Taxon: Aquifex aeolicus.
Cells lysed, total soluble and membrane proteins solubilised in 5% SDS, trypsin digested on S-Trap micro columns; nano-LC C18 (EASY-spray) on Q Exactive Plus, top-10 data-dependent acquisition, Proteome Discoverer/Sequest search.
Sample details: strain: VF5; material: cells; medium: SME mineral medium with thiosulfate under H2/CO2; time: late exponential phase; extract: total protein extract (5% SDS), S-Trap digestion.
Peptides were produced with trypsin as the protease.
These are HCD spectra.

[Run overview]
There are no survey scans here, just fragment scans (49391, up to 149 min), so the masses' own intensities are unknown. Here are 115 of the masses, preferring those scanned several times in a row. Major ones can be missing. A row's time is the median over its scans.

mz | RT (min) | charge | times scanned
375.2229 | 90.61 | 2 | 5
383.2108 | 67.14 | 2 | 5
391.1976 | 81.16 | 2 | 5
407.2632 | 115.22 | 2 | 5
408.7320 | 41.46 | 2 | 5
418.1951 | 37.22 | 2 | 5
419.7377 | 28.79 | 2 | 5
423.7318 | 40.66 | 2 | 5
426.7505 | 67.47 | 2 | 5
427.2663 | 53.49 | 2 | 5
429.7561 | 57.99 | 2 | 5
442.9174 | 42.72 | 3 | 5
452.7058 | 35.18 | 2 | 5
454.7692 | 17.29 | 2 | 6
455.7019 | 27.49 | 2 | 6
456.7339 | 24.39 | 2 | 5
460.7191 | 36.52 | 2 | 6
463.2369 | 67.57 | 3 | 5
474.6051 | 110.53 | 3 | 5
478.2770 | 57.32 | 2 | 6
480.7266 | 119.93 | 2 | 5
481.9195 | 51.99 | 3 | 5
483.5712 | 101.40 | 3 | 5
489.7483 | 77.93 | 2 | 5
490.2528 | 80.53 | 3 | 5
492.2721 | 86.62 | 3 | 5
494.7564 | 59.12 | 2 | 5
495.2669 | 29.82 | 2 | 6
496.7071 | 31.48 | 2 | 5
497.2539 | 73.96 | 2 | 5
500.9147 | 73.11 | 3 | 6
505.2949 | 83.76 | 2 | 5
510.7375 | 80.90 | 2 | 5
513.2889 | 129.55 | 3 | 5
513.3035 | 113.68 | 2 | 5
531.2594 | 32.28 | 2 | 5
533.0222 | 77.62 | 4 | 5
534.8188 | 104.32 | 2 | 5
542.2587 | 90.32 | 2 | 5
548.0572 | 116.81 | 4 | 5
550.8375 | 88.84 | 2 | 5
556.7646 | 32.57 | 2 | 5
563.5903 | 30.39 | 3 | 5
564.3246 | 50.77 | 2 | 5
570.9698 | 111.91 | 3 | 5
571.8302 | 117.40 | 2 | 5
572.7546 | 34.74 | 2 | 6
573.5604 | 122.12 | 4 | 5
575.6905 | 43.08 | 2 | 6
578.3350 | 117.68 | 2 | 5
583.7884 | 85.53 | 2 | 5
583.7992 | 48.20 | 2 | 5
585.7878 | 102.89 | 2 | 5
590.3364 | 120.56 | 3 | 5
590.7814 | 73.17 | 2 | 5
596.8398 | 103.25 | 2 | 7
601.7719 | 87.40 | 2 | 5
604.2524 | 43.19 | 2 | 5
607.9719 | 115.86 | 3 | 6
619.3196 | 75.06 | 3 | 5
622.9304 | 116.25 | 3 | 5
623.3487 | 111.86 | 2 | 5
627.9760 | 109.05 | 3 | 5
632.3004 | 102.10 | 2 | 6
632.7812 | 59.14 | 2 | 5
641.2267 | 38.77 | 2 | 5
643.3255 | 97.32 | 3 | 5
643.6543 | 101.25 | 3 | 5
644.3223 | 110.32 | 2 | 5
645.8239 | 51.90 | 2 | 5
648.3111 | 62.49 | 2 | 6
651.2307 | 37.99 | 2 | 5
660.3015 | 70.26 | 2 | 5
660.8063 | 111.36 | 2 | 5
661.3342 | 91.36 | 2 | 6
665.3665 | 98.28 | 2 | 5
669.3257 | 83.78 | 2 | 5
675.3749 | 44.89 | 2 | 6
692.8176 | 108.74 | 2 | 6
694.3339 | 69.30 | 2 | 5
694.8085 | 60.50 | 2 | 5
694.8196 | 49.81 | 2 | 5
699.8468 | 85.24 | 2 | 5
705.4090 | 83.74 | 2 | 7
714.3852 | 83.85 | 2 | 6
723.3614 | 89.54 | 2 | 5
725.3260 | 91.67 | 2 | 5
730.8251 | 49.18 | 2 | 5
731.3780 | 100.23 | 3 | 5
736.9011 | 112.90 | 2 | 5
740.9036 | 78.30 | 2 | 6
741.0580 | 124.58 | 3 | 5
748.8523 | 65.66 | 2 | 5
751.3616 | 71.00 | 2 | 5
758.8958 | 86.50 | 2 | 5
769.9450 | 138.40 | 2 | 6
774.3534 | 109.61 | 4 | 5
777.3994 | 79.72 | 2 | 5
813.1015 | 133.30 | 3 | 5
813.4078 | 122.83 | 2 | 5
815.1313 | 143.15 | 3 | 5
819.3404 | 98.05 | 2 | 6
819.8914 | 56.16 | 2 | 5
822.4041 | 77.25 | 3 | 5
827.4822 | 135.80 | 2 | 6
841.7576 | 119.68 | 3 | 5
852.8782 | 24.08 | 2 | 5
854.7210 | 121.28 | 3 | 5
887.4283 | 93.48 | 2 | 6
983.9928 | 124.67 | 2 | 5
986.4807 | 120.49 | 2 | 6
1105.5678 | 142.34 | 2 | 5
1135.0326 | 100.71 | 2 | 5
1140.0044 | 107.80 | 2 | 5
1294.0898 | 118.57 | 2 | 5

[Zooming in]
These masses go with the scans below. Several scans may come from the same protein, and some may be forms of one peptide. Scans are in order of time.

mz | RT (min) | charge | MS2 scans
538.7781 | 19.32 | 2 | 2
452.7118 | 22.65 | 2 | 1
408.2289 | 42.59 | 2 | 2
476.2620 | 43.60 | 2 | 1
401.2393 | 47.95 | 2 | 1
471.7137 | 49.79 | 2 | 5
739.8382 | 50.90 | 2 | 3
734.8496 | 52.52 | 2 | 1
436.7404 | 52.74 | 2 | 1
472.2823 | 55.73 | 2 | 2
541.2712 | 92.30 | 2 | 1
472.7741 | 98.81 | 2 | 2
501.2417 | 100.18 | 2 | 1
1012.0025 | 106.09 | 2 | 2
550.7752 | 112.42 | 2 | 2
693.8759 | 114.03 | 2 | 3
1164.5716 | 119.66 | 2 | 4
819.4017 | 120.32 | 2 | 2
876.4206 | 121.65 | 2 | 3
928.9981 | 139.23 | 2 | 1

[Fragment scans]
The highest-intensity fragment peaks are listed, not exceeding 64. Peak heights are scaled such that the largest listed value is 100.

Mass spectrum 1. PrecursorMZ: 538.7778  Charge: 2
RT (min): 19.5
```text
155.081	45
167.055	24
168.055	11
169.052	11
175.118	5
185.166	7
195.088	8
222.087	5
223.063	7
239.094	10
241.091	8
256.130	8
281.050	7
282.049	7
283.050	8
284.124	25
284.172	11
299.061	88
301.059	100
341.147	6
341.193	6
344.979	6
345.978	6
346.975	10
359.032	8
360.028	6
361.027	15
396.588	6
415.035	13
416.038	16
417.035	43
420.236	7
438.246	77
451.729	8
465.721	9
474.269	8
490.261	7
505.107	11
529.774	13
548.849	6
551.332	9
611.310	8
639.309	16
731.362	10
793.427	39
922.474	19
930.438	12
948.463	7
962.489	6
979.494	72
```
Top candidate: PGEGGQLPGHK - 99%
Assignments:
b2 155.081
internal GH 195.088
a3 256.130
b3 284.124
y2 284.172
b4 341.147
y3 341.193
y4-18 420.236
y4 438.246
b10^2 465.721
p-18^2 529.774
y5 551.332
a7 611.310
b7 639.309
y8 793.427
y9 922.474
b10 930.438
y10 979.494

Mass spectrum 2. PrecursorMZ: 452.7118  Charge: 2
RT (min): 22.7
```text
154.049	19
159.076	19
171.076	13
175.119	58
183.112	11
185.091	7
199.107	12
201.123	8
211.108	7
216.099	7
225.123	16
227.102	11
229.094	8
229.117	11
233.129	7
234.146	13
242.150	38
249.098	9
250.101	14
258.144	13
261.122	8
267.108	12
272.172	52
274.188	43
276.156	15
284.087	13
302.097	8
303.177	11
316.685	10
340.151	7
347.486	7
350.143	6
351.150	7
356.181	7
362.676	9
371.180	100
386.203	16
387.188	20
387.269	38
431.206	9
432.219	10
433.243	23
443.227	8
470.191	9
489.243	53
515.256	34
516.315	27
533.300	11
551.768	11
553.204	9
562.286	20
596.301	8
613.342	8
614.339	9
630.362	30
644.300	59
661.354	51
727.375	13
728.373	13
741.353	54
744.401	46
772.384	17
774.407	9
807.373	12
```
Top candidate: YPENEPR - 90%
Assignments:
y1 175.119
a2 233.129
b2 261.122
y2 272.172
y6^2 371.180
internal PENE 470.191
y4 515.256
y5 644.300
y6 741.353

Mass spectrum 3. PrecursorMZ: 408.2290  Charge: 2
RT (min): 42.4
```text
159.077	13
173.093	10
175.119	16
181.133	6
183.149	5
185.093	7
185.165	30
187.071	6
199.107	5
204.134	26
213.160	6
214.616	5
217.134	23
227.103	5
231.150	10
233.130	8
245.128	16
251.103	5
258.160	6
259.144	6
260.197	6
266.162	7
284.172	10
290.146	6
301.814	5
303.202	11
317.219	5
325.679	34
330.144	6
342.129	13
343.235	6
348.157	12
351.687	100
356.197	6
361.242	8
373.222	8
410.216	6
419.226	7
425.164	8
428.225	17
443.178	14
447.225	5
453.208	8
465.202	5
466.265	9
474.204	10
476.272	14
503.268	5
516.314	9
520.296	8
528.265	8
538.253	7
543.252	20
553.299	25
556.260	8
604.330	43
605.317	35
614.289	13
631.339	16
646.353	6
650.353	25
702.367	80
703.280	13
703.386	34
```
Top candidate: LPEDTIK - 98%
Assignments:
a2 183.149
y2 260.197
internal PED 342.129
y3-18 343.235
y6^2 351.687
y3 361.242
internal PEDT 443.178
y4 476.272
a5 528.265
b5-18 538.253
b5 556.260
y5 605.317
y6 702.367

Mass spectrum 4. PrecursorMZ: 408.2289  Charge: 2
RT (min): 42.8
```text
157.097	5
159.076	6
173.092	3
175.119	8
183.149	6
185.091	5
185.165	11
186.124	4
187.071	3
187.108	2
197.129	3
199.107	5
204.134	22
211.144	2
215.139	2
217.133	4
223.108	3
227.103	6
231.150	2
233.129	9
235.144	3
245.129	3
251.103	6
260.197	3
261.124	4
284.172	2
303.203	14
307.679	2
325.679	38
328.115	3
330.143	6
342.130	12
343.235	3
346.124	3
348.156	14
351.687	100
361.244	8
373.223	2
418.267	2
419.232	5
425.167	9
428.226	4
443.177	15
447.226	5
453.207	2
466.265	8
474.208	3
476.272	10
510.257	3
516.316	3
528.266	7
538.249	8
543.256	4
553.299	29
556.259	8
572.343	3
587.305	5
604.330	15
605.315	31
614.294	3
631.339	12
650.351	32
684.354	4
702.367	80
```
Same precursor as scan 3 and at about the same time. Recurring here: that scan's b5, y2, y3, y4, y5, y6 and y6^2.
Top candidate: LPEDTIK - 99%
Assignments:
a2 183.149
internal TI-18 197.129
internal PE-28 199.107
b2 211.144
internal TI 215.139
internal PE 227.103
y2 260.197
internal EDT-18 328.115
internal PED 342.130
y3-18 343.235
internal EDT 346.124
y6^2 351.687
y3 361.244
internal PEDT 443.177
y4 476.272
a5 528.266
b5-18 538.249
b5 556.259
y5-18 587.305
y5 605.315
y6-18 684.354
y6 702.367

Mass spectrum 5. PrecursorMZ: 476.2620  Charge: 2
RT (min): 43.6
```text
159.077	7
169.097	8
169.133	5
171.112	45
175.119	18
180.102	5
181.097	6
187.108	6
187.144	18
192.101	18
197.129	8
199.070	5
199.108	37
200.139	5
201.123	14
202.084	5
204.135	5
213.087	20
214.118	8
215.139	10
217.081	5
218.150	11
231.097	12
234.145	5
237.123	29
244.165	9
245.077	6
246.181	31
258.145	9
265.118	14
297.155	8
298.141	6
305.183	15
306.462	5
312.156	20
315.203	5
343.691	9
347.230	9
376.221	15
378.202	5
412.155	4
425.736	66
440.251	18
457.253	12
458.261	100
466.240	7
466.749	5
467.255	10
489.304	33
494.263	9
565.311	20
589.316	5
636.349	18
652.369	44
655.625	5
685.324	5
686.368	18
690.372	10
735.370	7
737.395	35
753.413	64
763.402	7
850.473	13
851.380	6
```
Top candidate: TPTYLASAK - 99%
Assignments:
a2 171.112
y4-17^2 180.102
b2-18 181.097
b2 199.108
y2-18 200.139
y2-17 201.123
y2 218.150
y3 305.183
y4 376.221
internal TYL 378.202
y8^2 425.736
p-18^2 467.255
y5 489.304
y6 652.369
y7 753.413
y8 850.473

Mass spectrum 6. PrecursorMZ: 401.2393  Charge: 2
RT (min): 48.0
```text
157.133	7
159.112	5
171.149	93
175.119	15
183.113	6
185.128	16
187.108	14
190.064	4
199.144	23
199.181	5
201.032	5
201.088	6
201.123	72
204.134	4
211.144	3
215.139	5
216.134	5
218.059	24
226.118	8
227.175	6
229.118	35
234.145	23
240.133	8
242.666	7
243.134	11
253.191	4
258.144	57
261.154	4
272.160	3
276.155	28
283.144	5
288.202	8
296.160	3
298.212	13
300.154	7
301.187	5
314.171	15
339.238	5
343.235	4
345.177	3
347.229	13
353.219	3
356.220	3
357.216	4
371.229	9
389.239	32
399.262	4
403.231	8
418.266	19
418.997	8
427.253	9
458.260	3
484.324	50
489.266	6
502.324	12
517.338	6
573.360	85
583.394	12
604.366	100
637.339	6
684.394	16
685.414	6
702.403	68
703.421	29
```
Top candidate: VEALLEK - 98%
Assignments:
a2 201.123
b2 229.118
y2-18 258.144
a3 272.160
y2 276.155
internal EAL-18 296.160
internal ALL 298.212
b3 300.154
internal EAL 314.171
internal LLE 356.220
y3-18 371.229
y3 389.239
internal EALL 427.253
y4 502.324
y5 573.360
y6-18 684.394
y6 702.403

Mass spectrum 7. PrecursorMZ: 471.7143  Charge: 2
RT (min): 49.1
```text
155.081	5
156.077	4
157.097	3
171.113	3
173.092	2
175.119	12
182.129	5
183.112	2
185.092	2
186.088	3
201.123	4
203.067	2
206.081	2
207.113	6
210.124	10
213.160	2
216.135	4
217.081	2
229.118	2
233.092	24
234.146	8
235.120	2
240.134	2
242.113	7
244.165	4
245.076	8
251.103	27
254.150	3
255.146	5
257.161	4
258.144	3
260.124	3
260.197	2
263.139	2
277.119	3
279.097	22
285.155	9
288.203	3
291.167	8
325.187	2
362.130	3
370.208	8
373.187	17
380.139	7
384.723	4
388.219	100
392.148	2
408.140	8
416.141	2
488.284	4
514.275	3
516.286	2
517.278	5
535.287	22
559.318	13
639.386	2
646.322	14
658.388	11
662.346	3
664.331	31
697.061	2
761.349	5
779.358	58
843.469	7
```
Top candidate: YDEFPGSK - 99%
Assignments:
internal PG 155.081
y2-18 216.135
internal DE-28 217.081
y2 234.146
internal PGS 242.113
internal DE 245.076
a2 251.103
internal EF 277.119
b2 279.097
y3 291.167
y4-18 370.208
y4 388.219
internal DEF 392.148
b3 408.140
y5-18 517.278
y5 535.287
y6-18 646.322
y6 664.331
y7-18 761.349
y7 779.358

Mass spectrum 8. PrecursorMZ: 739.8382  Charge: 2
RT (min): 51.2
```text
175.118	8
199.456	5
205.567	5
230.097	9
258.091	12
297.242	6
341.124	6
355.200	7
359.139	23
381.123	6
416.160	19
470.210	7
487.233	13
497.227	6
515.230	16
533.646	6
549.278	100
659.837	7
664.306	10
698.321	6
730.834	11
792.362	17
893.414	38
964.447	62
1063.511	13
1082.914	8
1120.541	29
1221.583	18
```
Top candidate: C(+57.02)PTGVATQDPNYR - 99%
Assignments:
y1 175.118
a2 230.097
b2 258.091
b3-18 341.124
internal PTGV 355.200
b3 359.139
b4 416.160
a5 487.233
b5 515.230
y4 549.278
y5 664.306
p-18^2 730.834
y6 792.362
y7 893.414
y8 964.447
y9 1063.511
y10 1120.541
y11 1221.583

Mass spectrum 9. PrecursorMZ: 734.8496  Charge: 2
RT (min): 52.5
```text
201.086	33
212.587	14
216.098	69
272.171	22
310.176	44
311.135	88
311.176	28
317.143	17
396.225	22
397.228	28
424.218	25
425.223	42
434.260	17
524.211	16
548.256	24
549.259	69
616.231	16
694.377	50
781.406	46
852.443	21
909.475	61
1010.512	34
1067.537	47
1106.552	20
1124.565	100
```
Top candidate: SGAEGGTGASPYSSIK - 99%
Assignments:
internal AE 201.086
b3 216.098
internal TGAS 317.143
y4 434.260
y6 694.377
y7 781.406
y8 852.443
y9 909.475
y10 1010.512
y11 1067.537
y12-18 1106.552
y12 1124.565

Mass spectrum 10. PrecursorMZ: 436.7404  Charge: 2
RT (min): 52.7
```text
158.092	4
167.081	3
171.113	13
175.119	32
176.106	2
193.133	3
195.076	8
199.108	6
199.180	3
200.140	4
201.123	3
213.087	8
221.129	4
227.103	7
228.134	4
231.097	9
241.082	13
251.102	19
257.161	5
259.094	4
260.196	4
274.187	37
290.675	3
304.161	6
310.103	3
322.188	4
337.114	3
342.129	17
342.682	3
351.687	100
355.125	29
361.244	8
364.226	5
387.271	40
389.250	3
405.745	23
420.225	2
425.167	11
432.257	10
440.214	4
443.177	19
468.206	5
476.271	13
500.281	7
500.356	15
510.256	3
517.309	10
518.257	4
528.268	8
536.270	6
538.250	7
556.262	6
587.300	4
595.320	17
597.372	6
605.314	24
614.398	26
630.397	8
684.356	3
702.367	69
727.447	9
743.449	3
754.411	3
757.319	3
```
Relative to scan 3, the neutral mass is about 57.02 Da heavier. The peaks in common include that scan's y2, y3, y4, y5, y6 and y6^2.
Top candidate: GLPEDTIK - 99%
Assignments:
b2 171.113
y2 260.196
internal PED 342.129
y6-18^2 342.682
y6^2 351.687
y3 361.244
internal PEDT 443.177
y4 476.271
internal PEDTI 556.262
y5-18 587.300
y5 605.314
y6-18 684.356
y6 702.367

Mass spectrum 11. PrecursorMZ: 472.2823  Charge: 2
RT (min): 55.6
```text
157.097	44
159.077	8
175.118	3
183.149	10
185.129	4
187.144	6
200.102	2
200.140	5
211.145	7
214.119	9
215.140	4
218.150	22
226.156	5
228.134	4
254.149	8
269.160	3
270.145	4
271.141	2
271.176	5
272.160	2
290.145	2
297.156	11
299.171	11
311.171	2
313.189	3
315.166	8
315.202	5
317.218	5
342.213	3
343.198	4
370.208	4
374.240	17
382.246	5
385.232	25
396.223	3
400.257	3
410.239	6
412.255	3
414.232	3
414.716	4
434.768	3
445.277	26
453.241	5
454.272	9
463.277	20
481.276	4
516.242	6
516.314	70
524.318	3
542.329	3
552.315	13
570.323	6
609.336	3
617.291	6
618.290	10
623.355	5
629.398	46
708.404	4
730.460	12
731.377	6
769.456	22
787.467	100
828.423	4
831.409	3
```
Top candidate: GVGTIAAGVAK - 99%
Assignments:
b2 157.097
internal GT 159.077
internal IA 185.129
internal TI-28 187.144
internal AAG 200.102
y2-18 200.140
b3 214.119
internal TI 215.140
y2 218.150
internal AGV 228.134
internal GTI-18 254.149
internal GTI 272.160
b4-18 297.156
internal AAGV 299.171
internal IAAG 313.189
b4 315.166
y7^2 315.202
y3 317.218
internal GTIA 343.198
y4 374.240
y9-18^2 385.232
b5-18 410.239
y10-18^2 434.768
y5 445.277
p-18^2 463.277
b6-18 481.276
y6 516.314
a7 542.329
b7-18 552.315
b7 570.323
b8-18 609.336
y7 629.398
b9-18 708.404
y9-18 769.456
y9 787.467

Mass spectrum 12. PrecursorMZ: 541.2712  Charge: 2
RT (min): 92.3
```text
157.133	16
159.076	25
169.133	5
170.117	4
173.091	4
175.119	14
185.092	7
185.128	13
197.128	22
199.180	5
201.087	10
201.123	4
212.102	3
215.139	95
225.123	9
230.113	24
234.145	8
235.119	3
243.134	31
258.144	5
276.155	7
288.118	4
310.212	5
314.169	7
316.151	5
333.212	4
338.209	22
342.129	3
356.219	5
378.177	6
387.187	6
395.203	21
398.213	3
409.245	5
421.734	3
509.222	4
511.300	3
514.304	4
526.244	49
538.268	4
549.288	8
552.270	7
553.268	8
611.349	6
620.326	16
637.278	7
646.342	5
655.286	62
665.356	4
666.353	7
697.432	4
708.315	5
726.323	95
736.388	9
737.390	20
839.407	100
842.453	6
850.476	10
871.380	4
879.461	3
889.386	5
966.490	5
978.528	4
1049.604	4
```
Top candidate: EILAEMGYR - 99%
Assignments:
internal LA-28 157.133
internal AE-28 173.091
y1 175.119
internal LA 185.128
internal AE 201.087
a2 215.139
b2-18 225.123
b2 243.134
internal LAE 314.169
b3-18 338.209
b3 356.219
y3-17 378.177
y3 395.203
b4-18 409.245
y4-17 509.222
y4 526.244
y5-18 637.278
y5 655.286
y6-18 708.315
y6 726.323
y7 839.407
Probably mixed in: GATPHFDYIASEVSK [z=3] - b3 230.113, y2 234.145, y3 333.212, y5 549.288, y6 620.326, b8 889.386

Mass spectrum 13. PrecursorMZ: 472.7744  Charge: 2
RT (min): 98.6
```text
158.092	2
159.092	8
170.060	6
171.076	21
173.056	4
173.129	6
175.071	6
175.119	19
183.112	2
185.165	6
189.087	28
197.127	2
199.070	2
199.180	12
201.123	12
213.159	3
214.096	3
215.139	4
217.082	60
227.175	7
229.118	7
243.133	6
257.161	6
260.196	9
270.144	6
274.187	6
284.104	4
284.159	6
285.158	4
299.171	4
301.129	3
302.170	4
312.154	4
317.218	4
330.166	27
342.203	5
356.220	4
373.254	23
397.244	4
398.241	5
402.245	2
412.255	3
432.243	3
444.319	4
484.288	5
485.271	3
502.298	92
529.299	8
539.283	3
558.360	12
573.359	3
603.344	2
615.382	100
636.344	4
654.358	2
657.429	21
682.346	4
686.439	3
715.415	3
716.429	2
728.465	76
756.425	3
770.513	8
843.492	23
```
Top candidate: TDLLEVVR - 99%
Assignments:
y1-17 158.092
y1 175.119
a2 189.087
b2-18 199.070
internal LL-28 199.180
internal DL-28 201.123
internal LE-28 215.139
b2 217.082
internal LL 227.175
internal DL 229.118
internal LE 243.133
y2-17 257.161
y2 274.187
a3 302.170
b3-18 312.154
b3 330.166
internal DLL 342.203
y6-17^2 356.220
y3 373.254
y4-18 484.288
y4-17 485.271
y4 502.298
y5 615.382
y6 728.465
y7 843.492

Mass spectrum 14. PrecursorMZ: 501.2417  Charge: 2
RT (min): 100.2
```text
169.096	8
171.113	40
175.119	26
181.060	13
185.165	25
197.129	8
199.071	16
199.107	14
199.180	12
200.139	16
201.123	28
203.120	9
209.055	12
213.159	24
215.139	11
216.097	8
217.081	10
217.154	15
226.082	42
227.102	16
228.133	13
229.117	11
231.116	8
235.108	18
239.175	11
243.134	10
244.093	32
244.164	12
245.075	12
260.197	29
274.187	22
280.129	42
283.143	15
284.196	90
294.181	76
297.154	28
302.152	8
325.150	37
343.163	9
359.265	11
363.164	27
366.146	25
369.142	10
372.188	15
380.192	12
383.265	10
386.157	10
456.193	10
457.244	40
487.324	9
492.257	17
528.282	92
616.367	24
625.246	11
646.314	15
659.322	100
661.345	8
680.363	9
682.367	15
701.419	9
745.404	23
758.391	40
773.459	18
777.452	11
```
Top candidate: ENVMAYFK - 99%
Assignments:
a2 216.097
b2-18 226.082
b2 244.093
y2 294.181
internal VMA 302.152
b3-18 325.150
b3 343.163
internal MAY 366.146
b4-18 456.193
y3 457.244
y4 528.282
y5 659.322
y6 758.391

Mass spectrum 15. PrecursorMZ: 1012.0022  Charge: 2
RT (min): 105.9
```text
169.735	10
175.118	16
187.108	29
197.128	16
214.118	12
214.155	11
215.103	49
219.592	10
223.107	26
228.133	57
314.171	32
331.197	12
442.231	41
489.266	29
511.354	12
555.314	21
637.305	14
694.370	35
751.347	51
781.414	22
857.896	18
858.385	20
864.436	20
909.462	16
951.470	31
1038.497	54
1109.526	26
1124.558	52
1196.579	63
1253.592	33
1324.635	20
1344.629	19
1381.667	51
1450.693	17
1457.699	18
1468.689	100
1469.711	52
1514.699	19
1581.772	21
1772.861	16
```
Against scan 9, the neutral mass is about 554.31 Da heavier. The peaks in common include that scan's y6, y7, y9 and y12.
Top candidate: DVVQISGAEGGTGASPYSSIK - 99%
Assignments:
a2 187.108
b2 215.103
internal VQ 228.133
b3 314.171
b4 442.231
b5 555.314
y6 694.370
y7 781.414
y9 909.462
y12 1124.558
y13 1253.592
y14 1324.635
y15 1381.667
y16-18 1450.693
y16 1468.689
y17 1581.772

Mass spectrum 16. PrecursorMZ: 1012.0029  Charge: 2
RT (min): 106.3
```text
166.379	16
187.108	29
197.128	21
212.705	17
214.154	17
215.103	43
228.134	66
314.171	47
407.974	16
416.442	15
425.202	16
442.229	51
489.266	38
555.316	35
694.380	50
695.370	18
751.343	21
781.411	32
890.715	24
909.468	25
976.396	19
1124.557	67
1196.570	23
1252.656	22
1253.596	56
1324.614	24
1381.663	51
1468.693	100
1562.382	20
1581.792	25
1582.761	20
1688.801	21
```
The same precursor as scan 15 and at about the same time. The peaks in common include that scan's y6, y7, y9, y12, y13, y15, y16 and y17.
Top candidate: DVVQISGAEGGTGASPYSSIK - 99%
Assignments:
a2 187.108
b2 215.103
internal VQ 228.134
b3 314.171
b4-17 425.202
b4 442.229
b5 555.316
y6 694.380
y7 781.411
y9 909.468
y12 1124.557
y13 1253.596
y15 1381.663
y16 1468.693
y17 1581.792

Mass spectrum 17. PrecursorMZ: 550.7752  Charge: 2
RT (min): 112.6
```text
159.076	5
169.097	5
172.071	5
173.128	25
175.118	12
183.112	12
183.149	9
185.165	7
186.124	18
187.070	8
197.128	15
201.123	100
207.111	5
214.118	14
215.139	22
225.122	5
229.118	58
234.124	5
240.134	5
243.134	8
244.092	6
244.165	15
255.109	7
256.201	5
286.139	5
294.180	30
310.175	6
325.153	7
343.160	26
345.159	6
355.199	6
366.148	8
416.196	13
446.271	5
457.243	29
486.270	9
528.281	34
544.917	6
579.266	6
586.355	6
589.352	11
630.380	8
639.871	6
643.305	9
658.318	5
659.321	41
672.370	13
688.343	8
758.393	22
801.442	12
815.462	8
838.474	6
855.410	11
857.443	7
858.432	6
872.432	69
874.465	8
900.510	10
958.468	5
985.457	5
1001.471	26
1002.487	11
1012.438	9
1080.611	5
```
Against scan 14, the neutral mass is about 99.07 Da heavier. The peaks in common include that scan's y2, y3, y4, y5 and y6. Moved by the same mass: scan 14's b2 to 343.160 (b3 here).
Top candidate: VENVMAYFK - 99%
Assignments:
internal NV-28 186.124
a2 201.123
internal NV 214.118
b2 229.118
internal EN 244.092
y2 294.180
b3-18 325.153
b3 343.160
internal NVM 345.159
internal MAY 366.148
internal NVMA 416.196
y3 457.243
y4 528.281
y5 659.321
y6 758.393
y7-17 855.410
y7 872.432
y8 1001.471

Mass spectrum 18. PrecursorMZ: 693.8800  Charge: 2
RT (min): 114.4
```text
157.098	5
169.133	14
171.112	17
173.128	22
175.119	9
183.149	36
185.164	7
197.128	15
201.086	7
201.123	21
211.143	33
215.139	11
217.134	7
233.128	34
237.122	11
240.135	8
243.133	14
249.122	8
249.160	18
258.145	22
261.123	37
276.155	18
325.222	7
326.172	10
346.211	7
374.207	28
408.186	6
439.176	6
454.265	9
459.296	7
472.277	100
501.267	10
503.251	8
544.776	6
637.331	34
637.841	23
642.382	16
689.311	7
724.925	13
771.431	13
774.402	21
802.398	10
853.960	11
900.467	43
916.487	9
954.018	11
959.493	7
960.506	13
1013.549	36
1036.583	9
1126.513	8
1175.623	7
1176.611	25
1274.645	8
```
Top candidate: LPYIEEGIPVEK - 99%
Assignments:
internal PV-28 169.133
internal GI 171.112
a2 183.149
internal PV 197.128
b2 211.143
internal IE-28 215.139
internal PY-28 233.128
internal IE 243.133
y2-18 258.145
internal PY 261.123
y2 276.155
internal PVE 326.172
a3 346.211
b3 374.207
y4-18 454.265
y4 472.277
internal PYIE 503.251
y11^2 637.331
y6 642.382
internal PYIEEG 689.311
y7 771.431
a7 774.402
b7 802.398
y8 900.467
y9 1013.549
y10 1176.611

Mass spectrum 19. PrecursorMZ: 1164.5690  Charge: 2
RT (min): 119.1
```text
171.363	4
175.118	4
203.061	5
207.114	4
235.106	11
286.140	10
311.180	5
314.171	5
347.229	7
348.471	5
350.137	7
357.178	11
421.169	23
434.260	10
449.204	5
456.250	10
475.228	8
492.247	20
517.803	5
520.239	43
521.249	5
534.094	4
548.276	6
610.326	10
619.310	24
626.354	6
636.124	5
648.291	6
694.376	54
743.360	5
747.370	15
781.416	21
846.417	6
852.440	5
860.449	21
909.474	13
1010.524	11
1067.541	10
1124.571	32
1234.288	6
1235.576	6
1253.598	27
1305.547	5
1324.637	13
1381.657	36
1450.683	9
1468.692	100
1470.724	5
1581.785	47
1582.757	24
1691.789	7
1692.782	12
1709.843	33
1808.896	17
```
Against scan 16, this peptide measures about 305.13 Da heavier. The peaks in common include scan 16's y6, y7, y9, y12, y13, y15, y16 and y17. Shifted by that mass: scan 16's b2 to 520.239 (b5 here), b3 to 619.310 (b6 here), b4 to 747.370 (b7 here), b5 to 860.449 (b8 here).
Top candidate: AYADVVQISGAEGGTGASPYSSIK - 99%
Assignments:
a2 207.114
b2 235.106
internal ADV 286.140
internal DVV 314.171
y3 347.229
internal YAD 350.137
b4 421.169
y4 434.260
internal YADV 449.204
a5 492.247
b5 520.239
b6 619.310
y6 694.376
b7 747.370
y7 781.416
y18-18^2 846.417
y8 852.440
b8 860.449
y9 909.474
y10 1010.524
y11 1067.541
y12 1124.571
y13-18 1235.576
y13 1253.598
y14 1324.637
y15 1381.657
y16-18 1450.683
y16 1468.692
y17 1581.785
y18-17 1692.782
y18 1709.843
y19 1808.896

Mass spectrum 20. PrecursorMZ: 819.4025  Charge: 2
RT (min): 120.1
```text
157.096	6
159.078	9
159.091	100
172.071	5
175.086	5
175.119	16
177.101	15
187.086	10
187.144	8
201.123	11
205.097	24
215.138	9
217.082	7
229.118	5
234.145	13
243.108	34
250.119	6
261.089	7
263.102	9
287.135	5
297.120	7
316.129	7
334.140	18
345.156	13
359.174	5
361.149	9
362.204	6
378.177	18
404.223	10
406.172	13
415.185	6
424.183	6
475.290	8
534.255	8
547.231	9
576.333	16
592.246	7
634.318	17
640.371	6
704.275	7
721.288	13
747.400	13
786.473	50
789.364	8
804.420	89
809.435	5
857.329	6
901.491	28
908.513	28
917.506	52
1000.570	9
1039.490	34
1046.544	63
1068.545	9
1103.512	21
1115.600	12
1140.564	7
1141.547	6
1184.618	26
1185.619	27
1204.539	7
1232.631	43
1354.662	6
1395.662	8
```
Top candidate: AGNYWEIGLTETQR - 99%
Assignments:
Imm-W 159.091
internal GN 172.071
y1 175.119
internal LT-28 187.144
internal LT 215.138
b3 243.108
internal WE 316.129
a4 378.177
y3 404.223
b4 406.172
b5 592.246
y5 634.318
b6-17 704.275
b6 721.288
y6 747.400
y7 804.420
y8 917.506
y9 1046.544
y10 1232.631

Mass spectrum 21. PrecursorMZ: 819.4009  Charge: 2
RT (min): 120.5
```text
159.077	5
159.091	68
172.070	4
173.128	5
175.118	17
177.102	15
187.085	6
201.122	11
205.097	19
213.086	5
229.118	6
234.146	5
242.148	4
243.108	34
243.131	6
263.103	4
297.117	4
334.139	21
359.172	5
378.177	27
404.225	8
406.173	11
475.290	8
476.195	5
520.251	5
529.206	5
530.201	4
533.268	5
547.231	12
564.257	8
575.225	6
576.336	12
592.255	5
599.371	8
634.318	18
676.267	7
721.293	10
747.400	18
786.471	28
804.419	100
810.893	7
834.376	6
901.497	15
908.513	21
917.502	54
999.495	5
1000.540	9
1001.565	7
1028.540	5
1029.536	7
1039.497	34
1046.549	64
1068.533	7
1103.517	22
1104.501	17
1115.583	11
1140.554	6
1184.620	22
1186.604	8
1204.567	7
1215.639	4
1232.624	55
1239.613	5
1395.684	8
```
The same precursor as scan 20 and at about the same time. The peaks in common include scan 20's y1, y3, y5, y6, y7, y8, y9 and y10.
Top candidate: AGNYWEIGLTETQR - 99%
Assignments:
Imm-W 159.091
internal GN 172.070
y1 175.118
b3 243.108
internal EI 243.131
a4 378.177
y3 404.225
b4 406.173
y4 533.268
a5 564.257
b5-17 575.225
b5 592.255
y5 634.318
b6 721.293
y6 747.400
y7 804.419
p-17^2 810.893
b7 834.376
y8 917.502
y9-18 1028.540
y9 1046.549
y10 1232.624
y11 1395.684

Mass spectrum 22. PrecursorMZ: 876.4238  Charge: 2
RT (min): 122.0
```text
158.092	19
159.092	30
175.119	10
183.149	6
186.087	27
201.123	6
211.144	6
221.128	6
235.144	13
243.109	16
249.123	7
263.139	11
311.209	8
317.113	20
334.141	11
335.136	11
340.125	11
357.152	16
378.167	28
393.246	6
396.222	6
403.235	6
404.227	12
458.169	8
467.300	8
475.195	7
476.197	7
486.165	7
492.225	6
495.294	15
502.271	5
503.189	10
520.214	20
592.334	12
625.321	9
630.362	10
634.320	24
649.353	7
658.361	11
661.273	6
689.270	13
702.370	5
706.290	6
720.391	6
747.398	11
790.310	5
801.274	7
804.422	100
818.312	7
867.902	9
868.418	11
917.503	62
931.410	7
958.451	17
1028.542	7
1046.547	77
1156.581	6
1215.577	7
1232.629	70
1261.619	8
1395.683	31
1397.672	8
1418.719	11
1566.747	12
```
Compared with scan 20, this peptide measures about 114.04 Da heavier. Recurring here: that scan's y1, y3, y5, y6, y7, y8, y9 and y10. Moved by the same mass: that scan's b3 to 357.152 (b4 here), b4 to 520.214 (b5 here), b5 to 706.290 (b6 here).
Top candidate: NAGNYWEIGLTETQR - 99%
Assignments:
a2 158.092
Imm-W 159.092
y1 175.119
b2 186.087
b3 243.109
internal GNY 335.136
b4-17 340.125
b4 357.152
y3 404.227
b5-17 503.189
b5 520.214
y5 634.320
b6-17 689.270
b6 706.290
y6 747.398
y7 804.422
b7-17 818.312
p-17^2 867.902
y8 917.503
y9-18 1028.542
y9 1046.547
y10 1232.629
y11 1395.683
y13 1566.747

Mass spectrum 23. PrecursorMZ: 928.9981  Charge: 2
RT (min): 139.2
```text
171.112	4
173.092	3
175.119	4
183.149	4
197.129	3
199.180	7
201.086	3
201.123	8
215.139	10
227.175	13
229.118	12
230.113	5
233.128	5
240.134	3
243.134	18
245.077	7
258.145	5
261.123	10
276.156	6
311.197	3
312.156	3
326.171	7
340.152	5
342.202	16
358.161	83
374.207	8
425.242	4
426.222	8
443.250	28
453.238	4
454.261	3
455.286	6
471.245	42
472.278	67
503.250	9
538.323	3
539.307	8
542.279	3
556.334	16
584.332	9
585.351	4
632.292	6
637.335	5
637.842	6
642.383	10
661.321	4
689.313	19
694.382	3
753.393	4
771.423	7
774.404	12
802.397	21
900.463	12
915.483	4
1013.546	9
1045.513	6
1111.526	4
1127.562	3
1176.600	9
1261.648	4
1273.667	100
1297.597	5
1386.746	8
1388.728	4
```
Against scan 18, this peptide measures about 470.24 Da heavier. Recurring here: that scan's y2, y4, y6, y7, y8, y9, y10 and y11^2.
Top candidate: LEDLLPYIEEGIPVEK - 99%
Assignments:
internal GI 171.112
internal PV 197.129
internal LL-28 199.180
internal DL-28 201.123
a2 215.139
internal LL 227.175
internal DL 229.118
internal PY-28 233.128
b2 243.134
internal ED 245.077
y2-18 258.145
internal PY 261.123
y2 276.156
internal PVE 326.171
b3-18 340.152
internal DLL 342.202
b3 358.161
internal LPY 374.207
a4 443.250
b4-18 453.238
y4-18 454.261
b4 471.245
y4 472.278
internal PYIE 503.250
a5 556.334
b5 584.332
y5 585.351
internal PYIEE 632.292
y11^2 637.335
y11^2 iso1 637.842
y6 642.383
internal PYIEEG 689.313
y7 771.423
y8 900.463
y9 1013.546
y10 1176.600
y11 1273.667
y12 1386.746

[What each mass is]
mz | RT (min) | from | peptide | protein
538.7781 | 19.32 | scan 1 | PGEGGQLPGHK | gltB
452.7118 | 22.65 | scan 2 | YPENEPR | gltB
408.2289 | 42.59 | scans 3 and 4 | LPEDTIK | gltB
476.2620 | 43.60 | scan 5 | TPTYLASAK | gltB
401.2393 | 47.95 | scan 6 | VEALLEK | gltB
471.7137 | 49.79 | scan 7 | YDEFPGSK | gltB
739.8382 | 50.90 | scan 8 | C(+57.02)PTGVATQDPNYR | gltB
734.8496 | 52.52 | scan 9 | SGAEGGTGASPYSSIK | gltB
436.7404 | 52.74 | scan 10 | GLPEDTIK | gltB
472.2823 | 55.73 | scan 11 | GVGTIAAGVAK | gltB
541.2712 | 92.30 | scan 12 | EILAEMGYR | gltB
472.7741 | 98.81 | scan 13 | TDLLEVVR | gltB
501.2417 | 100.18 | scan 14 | ENVMAYFK | gltB
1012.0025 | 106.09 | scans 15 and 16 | DVVQISGAEGGTGASPYSSIK | gltB
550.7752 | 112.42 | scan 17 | VENVMAYFK | gltB
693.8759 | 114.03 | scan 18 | LPYIEEGIPVEK | gltB
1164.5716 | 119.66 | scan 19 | AYADVVQISGAEGGTGASPYSSIK | gltB
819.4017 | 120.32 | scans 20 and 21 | AGNYWEIGLTETQR | gltB
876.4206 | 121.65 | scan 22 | NAGNYWEIGLTETQR | gltB
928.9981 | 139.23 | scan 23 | LEDLLPYIEEGIPVEK | gltB

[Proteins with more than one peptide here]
- Scans 1, 2, 3, 4, 5, 6, 7, 8, 9, 10, 11, 12, 13, 14, 15, 16, 17, 18, 19, 20, 21, 22 and 23: 20 peptides of Glutamate synthase [NADPH] large chain (gltB, O67512). These scans cover residues 933-941, 953-963, 1020-1069, 1128-1140, 1147-1155, 1163-1171, 1180-1195, 1199-1212, 1231-1246 and 1273-1280 of its 1493 residues.